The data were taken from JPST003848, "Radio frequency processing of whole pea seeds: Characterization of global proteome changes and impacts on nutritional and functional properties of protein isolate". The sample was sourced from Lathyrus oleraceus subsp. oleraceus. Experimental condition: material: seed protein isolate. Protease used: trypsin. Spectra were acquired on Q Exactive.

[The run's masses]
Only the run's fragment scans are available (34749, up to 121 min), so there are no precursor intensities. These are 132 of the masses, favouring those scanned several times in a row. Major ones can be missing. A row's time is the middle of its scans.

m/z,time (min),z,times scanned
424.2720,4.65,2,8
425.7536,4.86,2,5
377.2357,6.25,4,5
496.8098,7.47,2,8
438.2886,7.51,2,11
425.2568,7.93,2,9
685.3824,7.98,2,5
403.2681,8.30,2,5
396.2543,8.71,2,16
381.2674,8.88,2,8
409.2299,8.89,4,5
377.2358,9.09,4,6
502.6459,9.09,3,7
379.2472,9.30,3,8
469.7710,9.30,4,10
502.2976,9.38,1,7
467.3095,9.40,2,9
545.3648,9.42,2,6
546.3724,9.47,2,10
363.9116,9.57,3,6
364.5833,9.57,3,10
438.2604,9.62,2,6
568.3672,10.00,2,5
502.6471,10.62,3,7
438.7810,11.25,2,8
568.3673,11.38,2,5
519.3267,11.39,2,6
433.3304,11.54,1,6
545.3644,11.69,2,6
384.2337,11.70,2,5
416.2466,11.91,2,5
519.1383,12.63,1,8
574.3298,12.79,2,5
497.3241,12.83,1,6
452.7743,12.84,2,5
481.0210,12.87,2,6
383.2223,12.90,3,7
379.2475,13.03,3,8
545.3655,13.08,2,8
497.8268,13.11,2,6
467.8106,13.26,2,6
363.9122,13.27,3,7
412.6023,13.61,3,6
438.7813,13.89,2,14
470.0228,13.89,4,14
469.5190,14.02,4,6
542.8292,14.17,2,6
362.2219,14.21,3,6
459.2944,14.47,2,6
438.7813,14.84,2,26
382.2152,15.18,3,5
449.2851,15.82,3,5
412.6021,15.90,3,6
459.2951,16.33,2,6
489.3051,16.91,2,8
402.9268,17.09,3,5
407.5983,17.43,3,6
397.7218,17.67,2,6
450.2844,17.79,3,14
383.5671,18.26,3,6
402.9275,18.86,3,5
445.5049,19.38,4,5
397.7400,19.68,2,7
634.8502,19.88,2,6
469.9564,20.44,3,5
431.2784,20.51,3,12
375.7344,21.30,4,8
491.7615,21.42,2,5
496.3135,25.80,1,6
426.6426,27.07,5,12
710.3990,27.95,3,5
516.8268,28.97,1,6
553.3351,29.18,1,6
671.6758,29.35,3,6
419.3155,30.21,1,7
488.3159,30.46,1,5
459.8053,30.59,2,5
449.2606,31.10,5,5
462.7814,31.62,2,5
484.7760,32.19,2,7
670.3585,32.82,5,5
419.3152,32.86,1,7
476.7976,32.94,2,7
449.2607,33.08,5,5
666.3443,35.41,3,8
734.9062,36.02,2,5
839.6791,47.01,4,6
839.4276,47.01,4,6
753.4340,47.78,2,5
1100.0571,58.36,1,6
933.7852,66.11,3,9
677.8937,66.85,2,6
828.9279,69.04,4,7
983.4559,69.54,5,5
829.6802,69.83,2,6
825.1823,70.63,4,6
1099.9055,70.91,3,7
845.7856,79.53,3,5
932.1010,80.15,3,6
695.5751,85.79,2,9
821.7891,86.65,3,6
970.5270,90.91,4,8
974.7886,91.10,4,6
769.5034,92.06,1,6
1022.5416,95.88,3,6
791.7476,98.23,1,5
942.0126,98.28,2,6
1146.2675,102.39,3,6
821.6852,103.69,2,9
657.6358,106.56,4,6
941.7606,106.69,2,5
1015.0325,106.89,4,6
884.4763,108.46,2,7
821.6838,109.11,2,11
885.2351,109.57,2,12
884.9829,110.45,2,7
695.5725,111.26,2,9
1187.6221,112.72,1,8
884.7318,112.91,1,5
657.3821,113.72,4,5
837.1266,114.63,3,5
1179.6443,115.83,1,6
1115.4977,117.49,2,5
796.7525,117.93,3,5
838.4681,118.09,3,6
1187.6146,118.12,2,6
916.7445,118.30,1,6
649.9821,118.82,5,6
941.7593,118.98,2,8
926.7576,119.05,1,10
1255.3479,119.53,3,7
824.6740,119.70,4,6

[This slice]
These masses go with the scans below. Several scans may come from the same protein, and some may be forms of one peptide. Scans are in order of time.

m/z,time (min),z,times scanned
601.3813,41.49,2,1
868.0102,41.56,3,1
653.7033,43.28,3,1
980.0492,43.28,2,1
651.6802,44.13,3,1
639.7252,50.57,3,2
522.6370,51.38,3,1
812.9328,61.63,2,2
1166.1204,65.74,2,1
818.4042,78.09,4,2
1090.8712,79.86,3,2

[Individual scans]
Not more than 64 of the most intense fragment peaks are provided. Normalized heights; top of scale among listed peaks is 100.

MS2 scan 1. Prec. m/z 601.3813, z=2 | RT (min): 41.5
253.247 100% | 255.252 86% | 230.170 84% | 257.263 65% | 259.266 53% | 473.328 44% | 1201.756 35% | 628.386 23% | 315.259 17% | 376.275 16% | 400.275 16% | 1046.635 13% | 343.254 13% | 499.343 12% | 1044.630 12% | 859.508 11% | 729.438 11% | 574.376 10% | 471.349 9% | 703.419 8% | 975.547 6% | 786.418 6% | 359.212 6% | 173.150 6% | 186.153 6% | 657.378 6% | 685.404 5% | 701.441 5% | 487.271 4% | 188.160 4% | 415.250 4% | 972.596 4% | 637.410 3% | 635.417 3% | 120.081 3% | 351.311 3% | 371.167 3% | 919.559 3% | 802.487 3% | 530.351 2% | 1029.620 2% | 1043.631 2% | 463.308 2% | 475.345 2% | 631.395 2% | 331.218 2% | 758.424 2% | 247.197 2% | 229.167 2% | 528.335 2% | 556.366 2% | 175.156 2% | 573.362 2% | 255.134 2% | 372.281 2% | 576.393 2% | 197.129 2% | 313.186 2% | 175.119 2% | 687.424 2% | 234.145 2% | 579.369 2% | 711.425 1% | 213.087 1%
Peptide call: (+229.16)-IGVETPK(+229.16) (near certain)
Source protein: SOUL heme-binding family protein (KIW84_076631, A0A9D4VYD1)
Marked peaks:
* 376.275 = y1
* 473.328 = y2
* 574.376 = y3
* 703.419 = y4
* 802.487 = y5
* 859.508 = y6
* 343.254 = b1
* 400.275 = b2
* 499.343 = b3
* 628.386 = b4
* 729.438 = b5
* 556.366 = y3-H2O
* 685.404 = y4-H2O
* 711.425 = b5-H2O
* 315.259 = a1
* 372.281 = a2
* 471.349 = a3
* 701.441 = a5
* 1201.756 = precursor
* 230.170 = tag ion

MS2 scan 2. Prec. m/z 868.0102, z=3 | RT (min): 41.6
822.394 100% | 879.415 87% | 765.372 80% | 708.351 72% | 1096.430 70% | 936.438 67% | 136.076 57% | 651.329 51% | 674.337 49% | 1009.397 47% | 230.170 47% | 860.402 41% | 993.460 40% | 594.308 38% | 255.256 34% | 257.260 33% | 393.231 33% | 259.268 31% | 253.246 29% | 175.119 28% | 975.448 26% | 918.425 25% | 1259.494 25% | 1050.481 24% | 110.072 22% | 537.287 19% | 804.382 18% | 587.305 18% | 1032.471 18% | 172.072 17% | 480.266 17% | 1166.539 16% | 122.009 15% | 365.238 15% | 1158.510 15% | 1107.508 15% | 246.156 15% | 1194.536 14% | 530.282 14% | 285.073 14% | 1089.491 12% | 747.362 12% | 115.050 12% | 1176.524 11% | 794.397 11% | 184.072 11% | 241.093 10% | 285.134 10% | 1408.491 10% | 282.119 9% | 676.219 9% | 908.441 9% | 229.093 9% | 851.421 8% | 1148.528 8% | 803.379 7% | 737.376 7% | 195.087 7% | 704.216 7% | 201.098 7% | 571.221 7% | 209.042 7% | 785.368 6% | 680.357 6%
Peptide call: [+229.1629]-YSGGGGGGGGGGGSC[+45.9877]YSC[+45.9877]GESGHFAR (very likely)
Source protein: Uncharacterized protein (KIW84_073946, A0A9D4VQJ5)
Marked peaks:
* 175.119 = y1
* 246.156 = y2
* 530.282 = y4
* 587.305 = y5
* 674.337 = y6
* 803.379 = y7
* 860.402 = y8
* 1009.397 = y9
* 1096.430 = y10
* 1259.494 = y11
* 1408.491 = y12
* 393.231 = b1
* 480.266 = b2
* 537.287 = b3
* 594.308 = b4
* 651.329 = b5
* 708.351 = b6
* 765.372 = b7
* 822.394 = b8
* 879.415 = b9
* 936.438 = b10
* 993.460 = b11
* 1050.481 = b12
* 1107.508 = b13
* 1194.536 = b14
* 785.368 = y7-H2O
* 747.362 = b7-H2O
* 804.382 = b8-H2O
* 918.425 = b10-H2O
* 975.448 = b11-H2O
* 1032.471 = b12-H2O
* 1089.491 = b13-H2O
* 1176.524 = b14-H2O
* 365.238 = a1
* 680.357 = a6
* 737.376 = a7
* 794.397 = a8
* 851.421 = a9
* 908.441 = a10
* 1166.539 = a14
* 115.050 = internal GG
* 172.072 = internal GGG
* 195.087 = internal GH
* 229.093 = internal GGGG
* 282.119 = internal SGH
* 285.134 = internal HF
* 110.072 = imm H
* 136.076 = imm Y
* 230.170 = tag ion

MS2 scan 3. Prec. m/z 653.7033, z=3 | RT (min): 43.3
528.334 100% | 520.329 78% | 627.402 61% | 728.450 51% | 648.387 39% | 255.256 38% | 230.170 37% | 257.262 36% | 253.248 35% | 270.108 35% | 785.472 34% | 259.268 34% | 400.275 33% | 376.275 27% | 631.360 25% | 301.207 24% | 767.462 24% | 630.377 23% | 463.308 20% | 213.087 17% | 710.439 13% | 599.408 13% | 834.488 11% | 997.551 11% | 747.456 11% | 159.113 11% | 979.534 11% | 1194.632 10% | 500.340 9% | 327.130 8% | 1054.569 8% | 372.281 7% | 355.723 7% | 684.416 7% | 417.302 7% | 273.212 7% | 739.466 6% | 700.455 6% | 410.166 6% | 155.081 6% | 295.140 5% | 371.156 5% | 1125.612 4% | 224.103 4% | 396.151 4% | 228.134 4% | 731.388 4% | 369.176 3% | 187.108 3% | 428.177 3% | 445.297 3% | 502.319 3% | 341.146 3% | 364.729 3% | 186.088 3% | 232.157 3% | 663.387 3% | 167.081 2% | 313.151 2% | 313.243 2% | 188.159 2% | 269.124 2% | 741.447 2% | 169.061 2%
Peptide call: (+229.16)-AVQVTGPDGASVQGSK(+229.16) (near certain)
Source protein: Uncharacterized protein (KIW84_073946, A0A9D4VQJ5)
Marked peaks:
* 376.275 = y1
* 463.308 = y2
* 232.157 = y2++
* 520.329 = y3
* 648.387 = y4
* 747.456 = y5
* 834.488 = y6
* 301.207 = b1
* 400.275 = b2
* 528.334 = b3
* 627.402 = b4
* 728.450 = b5
* 785.472 = b6
* 997.551 = b8
* 1054.569 = b9
* 1125.612 = b10
* 445.297 = y2-H2O
* 502.319 = y3-H2O
* 630.377 = y4-H2O
* 631.360 = y4-NH3
* 710.439 = b5-H2O
* 767.462 = b6-H2O
* 979.534 = b8-H2O
* 1194.632 = b11-H2O
* 273.212 = a1
* 372.281 = a2
* 500.340 = a3
* 599.408 = a4
* 700.455 = a5
* 155.081 = internal GP
* 159.113 = internal SV-CO
* 186.088 = internal QG
* 187.108 = internal SV
* 213.087 = internal PD
* 228.134 = internal VQ
* 270.108 = internal GPD
* 327.130 = internal GPDG
* 341.146 = internal PDGA
* 371.156 = internal TGPD
* 428.177 = internal PDGAS
* 230.170 = tag ion

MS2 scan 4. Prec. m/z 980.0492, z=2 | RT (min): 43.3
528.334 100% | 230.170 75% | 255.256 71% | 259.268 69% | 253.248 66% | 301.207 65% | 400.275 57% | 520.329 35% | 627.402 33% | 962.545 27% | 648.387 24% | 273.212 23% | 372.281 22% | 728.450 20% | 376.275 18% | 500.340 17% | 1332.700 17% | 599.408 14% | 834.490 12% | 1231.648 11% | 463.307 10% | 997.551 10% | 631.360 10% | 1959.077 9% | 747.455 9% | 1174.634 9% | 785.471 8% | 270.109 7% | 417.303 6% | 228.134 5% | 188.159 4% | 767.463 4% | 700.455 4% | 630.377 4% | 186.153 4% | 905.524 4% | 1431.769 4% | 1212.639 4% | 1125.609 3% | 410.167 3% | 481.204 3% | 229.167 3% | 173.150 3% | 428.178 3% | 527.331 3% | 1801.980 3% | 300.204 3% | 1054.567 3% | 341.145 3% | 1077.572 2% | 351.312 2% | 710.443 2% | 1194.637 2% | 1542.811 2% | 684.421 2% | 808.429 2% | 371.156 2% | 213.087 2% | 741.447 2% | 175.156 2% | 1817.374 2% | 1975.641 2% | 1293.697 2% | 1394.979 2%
The same neutral mass as scan 3, at another charge and at about the same time. Recurring here: scan 3's b9, b10, y1, y2, y3, y4, y5 and y6.
Peptide call: (+229.16)-AVQVTGPDGASVQGSK(+229.16) (near certain)
Source protein: Uncharacterized protein (KIW84_073946, A0A9D4VQJ5)
Marked peaks:
* 376.275 = y1
* 463.307 = y2
* 520.329 = y3
* 648.387 = y4
* 747.455 = y5
* 834.490 = y6
* 905.524 = y7
* 962.545 = y8
* 1077.572 = y9
* 1174.634 = y10
* 1231.648 = y11
* 1332.700 = y12
* 1431.769 = y13
* 301.207 = b1
* 400.275 = b2
* 528.334 = b3
* 627.402 = b4
* 728.450 = b5
* 785.471 = b6
* 997.551 = b8
* 1054.567 = b9
* 1125.609 = b10
* 1212.639 = b11
* 630.377 = y4-H2O
* 631.360 = y4-NH3
* 710.443 = b5-H2O
* 767.463 = b6-H2O
* 1194.637 = b11-H2O
* 1293.697 = b12-H2O
* 273.212 = a1
* 372.281 = a2
* 500.340 = a3
* 599.408 = a4
* 700.455 = a5
* 1959.077 = precursor
* 213.087 = internal PD
* 228.134 = internal VQ
* 270.109 = internal GPD
* 341.145 = internal PDGA
* 371.156 = internal TGPD
* 428.178 = internal PDGAS
* 230.170 = tag ion

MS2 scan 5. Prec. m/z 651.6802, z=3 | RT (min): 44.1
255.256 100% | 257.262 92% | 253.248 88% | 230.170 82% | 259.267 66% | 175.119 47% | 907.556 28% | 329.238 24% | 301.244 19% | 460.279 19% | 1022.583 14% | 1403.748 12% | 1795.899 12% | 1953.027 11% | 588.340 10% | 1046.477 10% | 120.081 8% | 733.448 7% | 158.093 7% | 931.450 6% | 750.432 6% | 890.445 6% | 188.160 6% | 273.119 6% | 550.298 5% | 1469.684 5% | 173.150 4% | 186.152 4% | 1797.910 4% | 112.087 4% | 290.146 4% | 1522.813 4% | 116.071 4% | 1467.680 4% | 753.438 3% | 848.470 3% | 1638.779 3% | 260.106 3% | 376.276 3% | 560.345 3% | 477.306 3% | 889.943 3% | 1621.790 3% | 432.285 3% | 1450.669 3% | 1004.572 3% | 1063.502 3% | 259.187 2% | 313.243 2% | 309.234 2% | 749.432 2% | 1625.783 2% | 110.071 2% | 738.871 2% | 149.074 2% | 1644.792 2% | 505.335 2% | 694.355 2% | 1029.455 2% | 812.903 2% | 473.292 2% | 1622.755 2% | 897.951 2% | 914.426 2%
Peptide call: (+229.16)-VMQNNDDK(+229.16)FLDR (near certain)
Source protein: Cupin type-1 domain-containing protein (KIW84_076090, A0A9D4VX01)
Marked peaks:
* 175.119 = y1
* 290.146 = y2
* 550.298 = y4
* 907.556 = y5
* 1022.583 = y6
* 812.903 = y11++
* 329.238 = b1
* 460.279 = b2
* 588.340 = b3
* 931.450 = b6
* 1046.477 = b7
* 1403.748 = b8
* 158.093 = y1-NH3
* 273.119 = y2-NH3
* 1004.572 = y6-H2O
* 738.871 = y10-NH3++
* 914.426 = b6-NH3
* 1029.455 = b7-NH3
* 301.244 = a1
* 432.285 = a2
* 560.345 = a3
* 1953.027 = precursor
* 733.448 = internal DK(+229.16)FL
* 112.087 = imm R-NH3
* 120.081 = imm F
* 230.170 = tag ion

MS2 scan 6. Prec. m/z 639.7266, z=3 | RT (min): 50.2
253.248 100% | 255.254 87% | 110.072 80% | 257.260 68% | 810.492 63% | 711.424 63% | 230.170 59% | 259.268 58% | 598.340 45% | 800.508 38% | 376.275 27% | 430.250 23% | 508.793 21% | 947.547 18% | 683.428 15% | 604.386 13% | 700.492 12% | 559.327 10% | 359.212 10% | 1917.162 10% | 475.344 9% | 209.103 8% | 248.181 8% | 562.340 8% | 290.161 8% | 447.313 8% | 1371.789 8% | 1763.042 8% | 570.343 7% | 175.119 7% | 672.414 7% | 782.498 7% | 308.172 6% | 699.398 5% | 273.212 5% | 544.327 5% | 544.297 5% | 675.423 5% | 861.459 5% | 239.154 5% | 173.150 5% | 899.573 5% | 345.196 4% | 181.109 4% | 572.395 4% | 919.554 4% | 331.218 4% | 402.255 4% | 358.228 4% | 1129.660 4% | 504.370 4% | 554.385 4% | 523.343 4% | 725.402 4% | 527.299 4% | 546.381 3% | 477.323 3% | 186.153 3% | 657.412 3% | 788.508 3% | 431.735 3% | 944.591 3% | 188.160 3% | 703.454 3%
Peptide call: (+229.16)-QADK(+229.16)DIIEAVK(+229.16) (very likely)
Source protein: isoleucine--tRNA ligase (KIW84_073892, A0A9D4VQP5)
Marked peaks:
* 376.275 = y1
* 475.344 = y2
* 546.381 = y3
* 675.423 = y4
* 788.508 = y5
* 358.228 = b1
* 544.297 = b3
* 508.793 = b5++
* 1129.660 = b6
* 1371.789 = b8
* 657.412 = y4-H2O
* 1917.162 = precursor
* 230.170 = tag ion

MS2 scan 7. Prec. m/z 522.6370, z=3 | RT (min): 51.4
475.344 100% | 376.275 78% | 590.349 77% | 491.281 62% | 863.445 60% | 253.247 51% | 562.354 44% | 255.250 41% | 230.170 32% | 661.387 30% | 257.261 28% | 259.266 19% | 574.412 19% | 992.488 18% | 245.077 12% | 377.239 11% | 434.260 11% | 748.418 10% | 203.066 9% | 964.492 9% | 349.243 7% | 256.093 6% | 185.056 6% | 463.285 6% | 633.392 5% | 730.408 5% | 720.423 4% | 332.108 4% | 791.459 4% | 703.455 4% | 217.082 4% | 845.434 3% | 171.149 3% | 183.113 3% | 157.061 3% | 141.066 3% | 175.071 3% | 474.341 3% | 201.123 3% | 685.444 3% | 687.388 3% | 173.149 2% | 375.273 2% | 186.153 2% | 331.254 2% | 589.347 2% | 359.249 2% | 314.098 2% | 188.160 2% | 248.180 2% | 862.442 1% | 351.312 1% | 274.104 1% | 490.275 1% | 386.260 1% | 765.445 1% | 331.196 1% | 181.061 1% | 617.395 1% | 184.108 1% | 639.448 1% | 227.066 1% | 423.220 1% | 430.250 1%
Peptide call: (+229.16)-FGGVASDEVVK(+229.16) (near certain)
Source protein: SOUL heme-binding family protein (KIW84_076631, A0A9D4VYD1)
Marked peaks:
* 376.275 = y1
* 475.344 = y2
* 574.412 = y3
* 703.455 = y4
* 377.239 = b1
* 434.260 = b2
* 491.281 = b3
* 590.349 = b4
* 661.387 = b5
* 748.418 = b6
* 863.445 = b7
* 992.488 = b8
* 359.249 = y1-NH3
* 685.444 = y4-H2O
* 730.408 = b6-H2O
* 845.434 = b7-H2O
* 349.243 = a1
* 463.285 = a3
* 562.354 = a4
* 633.392 = a5
* 720.423 = a6
* 964.492 = a8
* 175.071 = internal SD-CO
* 185.056 = internal SD-H2O
* 203.066 = internal SD
* 217.082 = internal DE-CO
* 227.066 = internal DE-H2O
* 245.077 = internal DE
* 256.093 = internal ASD-H2O
* 274.104 = internal ASD
* 314.098 = internal SDE-H2O
* 332.108 = internal SDE
* 230.170 = tag ion

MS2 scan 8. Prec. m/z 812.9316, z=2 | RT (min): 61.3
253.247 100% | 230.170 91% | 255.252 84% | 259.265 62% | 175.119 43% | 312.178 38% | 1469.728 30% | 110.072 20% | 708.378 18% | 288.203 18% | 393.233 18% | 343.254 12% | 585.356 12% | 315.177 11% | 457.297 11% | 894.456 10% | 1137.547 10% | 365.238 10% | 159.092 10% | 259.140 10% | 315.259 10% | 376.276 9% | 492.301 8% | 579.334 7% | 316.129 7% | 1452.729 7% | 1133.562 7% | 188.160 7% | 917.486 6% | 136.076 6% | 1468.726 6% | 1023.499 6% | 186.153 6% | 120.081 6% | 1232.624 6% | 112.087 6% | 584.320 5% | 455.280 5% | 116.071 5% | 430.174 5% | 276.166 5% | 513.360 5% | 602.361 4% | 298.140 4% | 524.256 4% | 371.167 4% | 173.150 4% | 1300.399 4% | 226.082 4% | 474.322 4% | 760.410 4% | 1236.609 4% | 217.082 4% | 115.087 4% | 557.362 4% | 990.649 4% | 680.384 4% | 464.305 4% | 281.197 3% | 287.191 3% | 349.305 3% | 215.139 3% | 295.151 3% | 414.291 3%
Peptide call: (+229.16)-YVSEWENVITR (near certain)
Source protein: isoleucine--tRNA ligase (KIW84_073892, A0A9D4VQP5)
Marked peaks:
* 175.119 = y1
* 276.166 = y2
* 602.361 = y5
* 917.486 = y7
* 1133.562 = y9
* 1232.624 = y10
* 393.233 = b1
* 492.301 = b2
* 579.334 = b3
* 708.378 = b4
* 894.456 = b5
* 1023.499 = b6
* 1137.547 = b7
* 1236.609 = b8
* 259.140 = y2-NH3
* 365.238 = a1
* 464.305 = a2
* 680.384 = a4
* 430.174 = internal WEN
* 112.087 = imm R-NH3
* 136.076 = imm Y
* 159.092 = imm W
* 230.170 = tag ion

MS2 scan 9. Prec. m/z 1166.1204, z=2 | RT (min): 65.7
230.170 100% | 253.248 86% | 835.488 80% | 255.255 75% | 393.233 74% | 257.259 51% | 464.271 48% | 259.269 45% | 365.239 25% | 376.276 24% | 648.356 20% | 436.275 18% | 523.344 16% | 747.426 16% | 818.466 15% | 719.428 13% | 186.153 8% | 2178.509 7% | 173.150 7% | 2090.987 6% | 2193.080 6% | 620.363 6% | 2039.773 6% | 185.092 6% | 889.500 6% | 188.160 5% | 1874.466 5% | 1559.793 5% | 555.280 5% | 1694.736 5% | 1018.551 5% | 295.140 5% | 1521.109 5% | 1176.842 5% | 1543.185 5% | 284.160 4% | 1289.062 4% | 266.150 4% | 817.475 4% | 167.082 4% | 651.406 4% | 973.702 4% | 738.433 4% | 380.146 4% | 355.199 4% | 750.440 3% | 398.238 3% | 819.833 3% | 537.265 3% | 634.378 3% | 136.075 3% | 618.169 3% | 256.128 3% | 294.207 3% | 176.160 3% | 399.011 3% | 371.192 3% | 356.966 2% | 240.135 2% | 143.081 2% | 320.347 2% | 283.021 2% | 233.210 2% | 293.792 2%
Peptide call: (+229.16)-YAPSVAAEVTYDPSQFK(+229.16) (near certain)
Source protein: SOUL heme-binding family protein (KIW84_076631, A0A9D4VYD1)
Marked peaks:
* 376.276 = y1
* 523.344 = y2
* 651.406 = y3
* 738.433 = y4
* 835.488 = y5
* 393.233 = b1
* 464.271 = b2
* 648.356 = b4
* 747.426 = b5
* 818.466 = b6
* 889.500 = b7
* 1018.551 = b8
* 634.378 = y3-NH3
* 817.475 = y5-H2O
* 365.239 = a1
* 436.275 = a2
* 620.363 = a4
* 719.428 = a5
* 143.081 = internal AA
* 167.082 = internal PS-H2O
* 185.092 = internal PS
* 256.128 = internal APS
* 266.150 = internal PSV-H2O
* 284.160 = internal PSV
* 355.199 = internal APSV
* 371.192 = internal VAAE
* 380.146 = internal TYD
* 555.280 = internal PSVAAE
* 136.075 = imm Y
* 230.170 = tag ion

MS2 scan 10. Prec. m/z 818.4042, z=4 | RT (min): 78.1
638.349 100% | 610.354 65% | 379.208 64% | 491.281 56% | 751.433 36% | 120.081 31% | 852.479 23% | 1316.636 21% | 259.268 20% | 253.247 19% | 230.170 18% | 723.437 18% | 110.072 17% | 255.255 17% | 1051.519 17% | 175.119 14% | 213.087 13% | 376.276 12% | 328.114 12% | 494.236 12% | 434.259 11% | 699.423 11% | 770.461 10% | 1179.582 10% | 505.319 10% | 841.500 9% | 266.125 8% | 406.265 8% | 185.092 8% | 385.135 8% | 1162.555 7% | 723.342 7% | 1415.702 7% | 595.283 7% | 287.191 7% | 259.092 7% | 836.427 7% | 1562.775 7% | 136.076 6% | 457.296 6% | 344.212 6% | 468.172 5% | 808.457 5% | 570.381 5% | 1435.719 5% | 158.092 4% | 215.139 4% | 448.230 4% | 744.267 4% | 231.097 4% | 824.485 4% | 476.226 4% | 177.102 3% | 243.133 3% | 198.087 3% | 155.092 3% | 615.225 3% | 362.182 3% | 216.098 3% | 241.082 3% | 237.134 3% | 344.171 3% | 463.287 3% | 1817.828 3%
Peptide call: (+229.16)-GFGFITPDDGTEELFVHQSQIQTDGFR (near certain)
Source protein: Uncharacterized protein (KIW84_073946, A0A9D4VQJ5)
Marked peaks:
* 175.119 = y1
* 379.208 = y3
* 494.236 = y4
* 595.283 = y5
* 723.342 = y6
* 836.427 = y7
* 1051.519 = y9
* 1316.636 = y11
* 1415.702 = y12
* 1562.775 = y13
* 287.191 = b1
* 434.259 = b2
* 491.281 = b3
* 638.349 = b4
* 751.433 = b5
* 852.479 = b6
* 1179.582 = b9
* 158.092 = y1-NH3
* 362.182 = y3-NH3
* 476.226 = y4-H2O
* 1162.555 = y10-NH3
* 406.265 = a2
* 463.287 = a3
* 610.354 = a4
* 723.437 = a5
* 824.485 = a6
* 185.092 = internal PD-CO
* 198.087 = internal QS-H2O
* 213.087 = internal PD
* 215.139 = internal IT
* 216.098 = internal QS
* 231.097 = internal TE
* 237.134 = internal VH
* 241.082 = internal EE-H2O
* 243.133 = internal EL
* 259.092 = internal EE
* 266.125 = internal HQ
* 328.114 = internal PDD
* 385.135 = internal PDDG
* 615.225 = internal PDDGTE
* 110.072 = imm H
* 120.081 = imm F
* 230.170 = tag ion

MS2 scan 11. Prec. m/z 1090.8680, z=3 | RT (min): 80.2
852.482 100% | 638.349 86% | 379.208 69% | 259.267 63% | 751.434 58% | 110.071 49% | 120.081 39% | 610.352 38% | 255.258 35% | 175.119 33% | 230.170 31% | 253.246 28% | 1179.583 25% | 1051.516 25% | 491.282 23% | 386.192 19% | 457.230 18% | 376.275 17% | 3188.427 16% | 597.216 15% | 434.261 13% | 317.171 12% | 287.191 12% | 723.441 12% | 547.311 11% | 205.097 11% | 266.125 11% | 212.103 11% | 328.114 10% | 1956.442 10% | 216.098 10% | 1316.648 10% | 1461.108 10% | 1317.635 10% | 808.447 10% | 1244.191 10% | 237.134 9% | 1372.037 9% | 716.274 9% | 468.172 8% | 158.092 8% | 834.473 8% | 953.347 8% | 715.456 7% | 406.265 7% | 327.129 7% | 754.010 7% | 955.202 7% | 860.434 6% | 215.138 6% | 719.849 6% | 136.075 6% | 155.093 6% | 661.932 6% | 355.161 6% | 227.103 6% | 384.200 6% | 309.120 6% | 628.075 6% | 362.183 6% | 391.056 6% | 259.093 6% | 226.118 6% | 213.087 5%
Same neutral mass as scan 10, at another charge, but 2 min later. The peaks in common include that scan's b3, b4, b5, b6, b9, y1, y3 and y9.
Peptide call: (+229.16)-GFGFITPDDGTEELFVHQSQIQTDGFR (very likely)
Source protein: Uncharacterized protein (KIW84_073946, A0A9D4VQJ5)
Marked peaks:
* 175.119 = y1
* 379.208 = y3
* 1051.516 = y9
* 287.191 = b1
* 434.261 = b2
* 491.282 = b3
* 638.349 = b4
* 751.434 = b5
* 852.482 = b6
* 1179.583 = b9
* 158.092 = y1-NH3
* 362.183 = y3-NH3
* 834.473 = b6-H2O
* 406.265 = a2
* 610.352 = a4
* 723.441 = a5
* 205.097 = internal FG
* 213.087 = internal PD
* 215.138 = internal IT
* 216.098 = internal QS
* 237.134 = internal VH
* 259.093 = internal EE
* 266.125 = internal HQ
* 328.114 = internal PDD
* 384.200 = internal FVH
* 110.071 = imm H
* 120.081 = imm F
* 230.170 = tag ion

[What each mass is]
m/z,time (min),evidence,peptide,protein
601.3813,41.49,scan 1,(+229.16)-IGVETPK(+229.16),SOUL heme-binding family protein (A0A9D4VYD1)
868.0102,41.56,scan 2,[+229.1629]-YSGGGGGGGGGGGSC[+45.9877]YSC[+45.9877]GESGHFAR,Uncharacterized protein (A0A9D4VQJ5)
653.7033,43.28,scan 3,(+229.16)-AVQVTGPDGASVQGSK(+229.16),Uncharacterized protein (A0A9D4VQJ5)
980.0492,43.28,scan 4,(+229.16)-AVQVTGPDGASVQGSK(+229.16),Uncharacterized protein (A0A9D4VQJ5)
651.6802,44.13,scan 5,(+229.16)-VMQNNDDK(+229.16)FLDR,Cupin type-1 domain-containing protein (A0A9D4VX01)
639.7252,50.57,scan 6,(+229.16)-QADK(+229.16)DIIEAVK(+229.16),isoleucine--tRNA ligase (A0A9D4VQP5)
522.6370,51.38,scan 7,(+229.16)-FGGVASDEVVK(+229.16),SOUL heme-binding family protein (A0A9D4VYD1)
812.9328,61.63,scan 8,(+229.16)-YVSEWENVITR,isoleucine--tRNA ligase (A0A9D4VQP5)
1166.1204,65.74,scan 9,(+229.16)-YAPSVAAEVTYDPSQFK(+229.16),SOUL heme-binding family protein (A0A9D4VYD1)
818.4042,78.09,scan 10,(+229.16)-GFGFITPDDGTEELFVHQSQIQTDGFR,Uncharacterized protein (A0A9D4VQJ5)
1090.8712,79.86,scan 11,(+229.16)-GFGFITPDDGTEELFVHQSQIQTDGFR,Uncharacterized protein (A0A9D4VQJ5)

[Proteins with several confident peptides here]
- Scans 1, 7 and 9: 3 peptides of SOUL heme-binding family protein (KIW84_076631, A0A9D4VYD1). These scans cover residues 38-44, 59-75 and 172-182 of its 227 residues.
- Scans 2, 3, 4, 10 and 11: 3 peptides of Uncharacterized protein (KIW84_073946, A0A9D4VQJ5). These scans cover residues 17-43, 65-80 and 175-200 of its 207 residues.
- Scans 6 and 8: 2 peptides of isoleucine--tRNA ligase (KIW84_073892, A0A9D4VQP5). These scans cover residues 128-138 and 404-414 of its 1180 residues.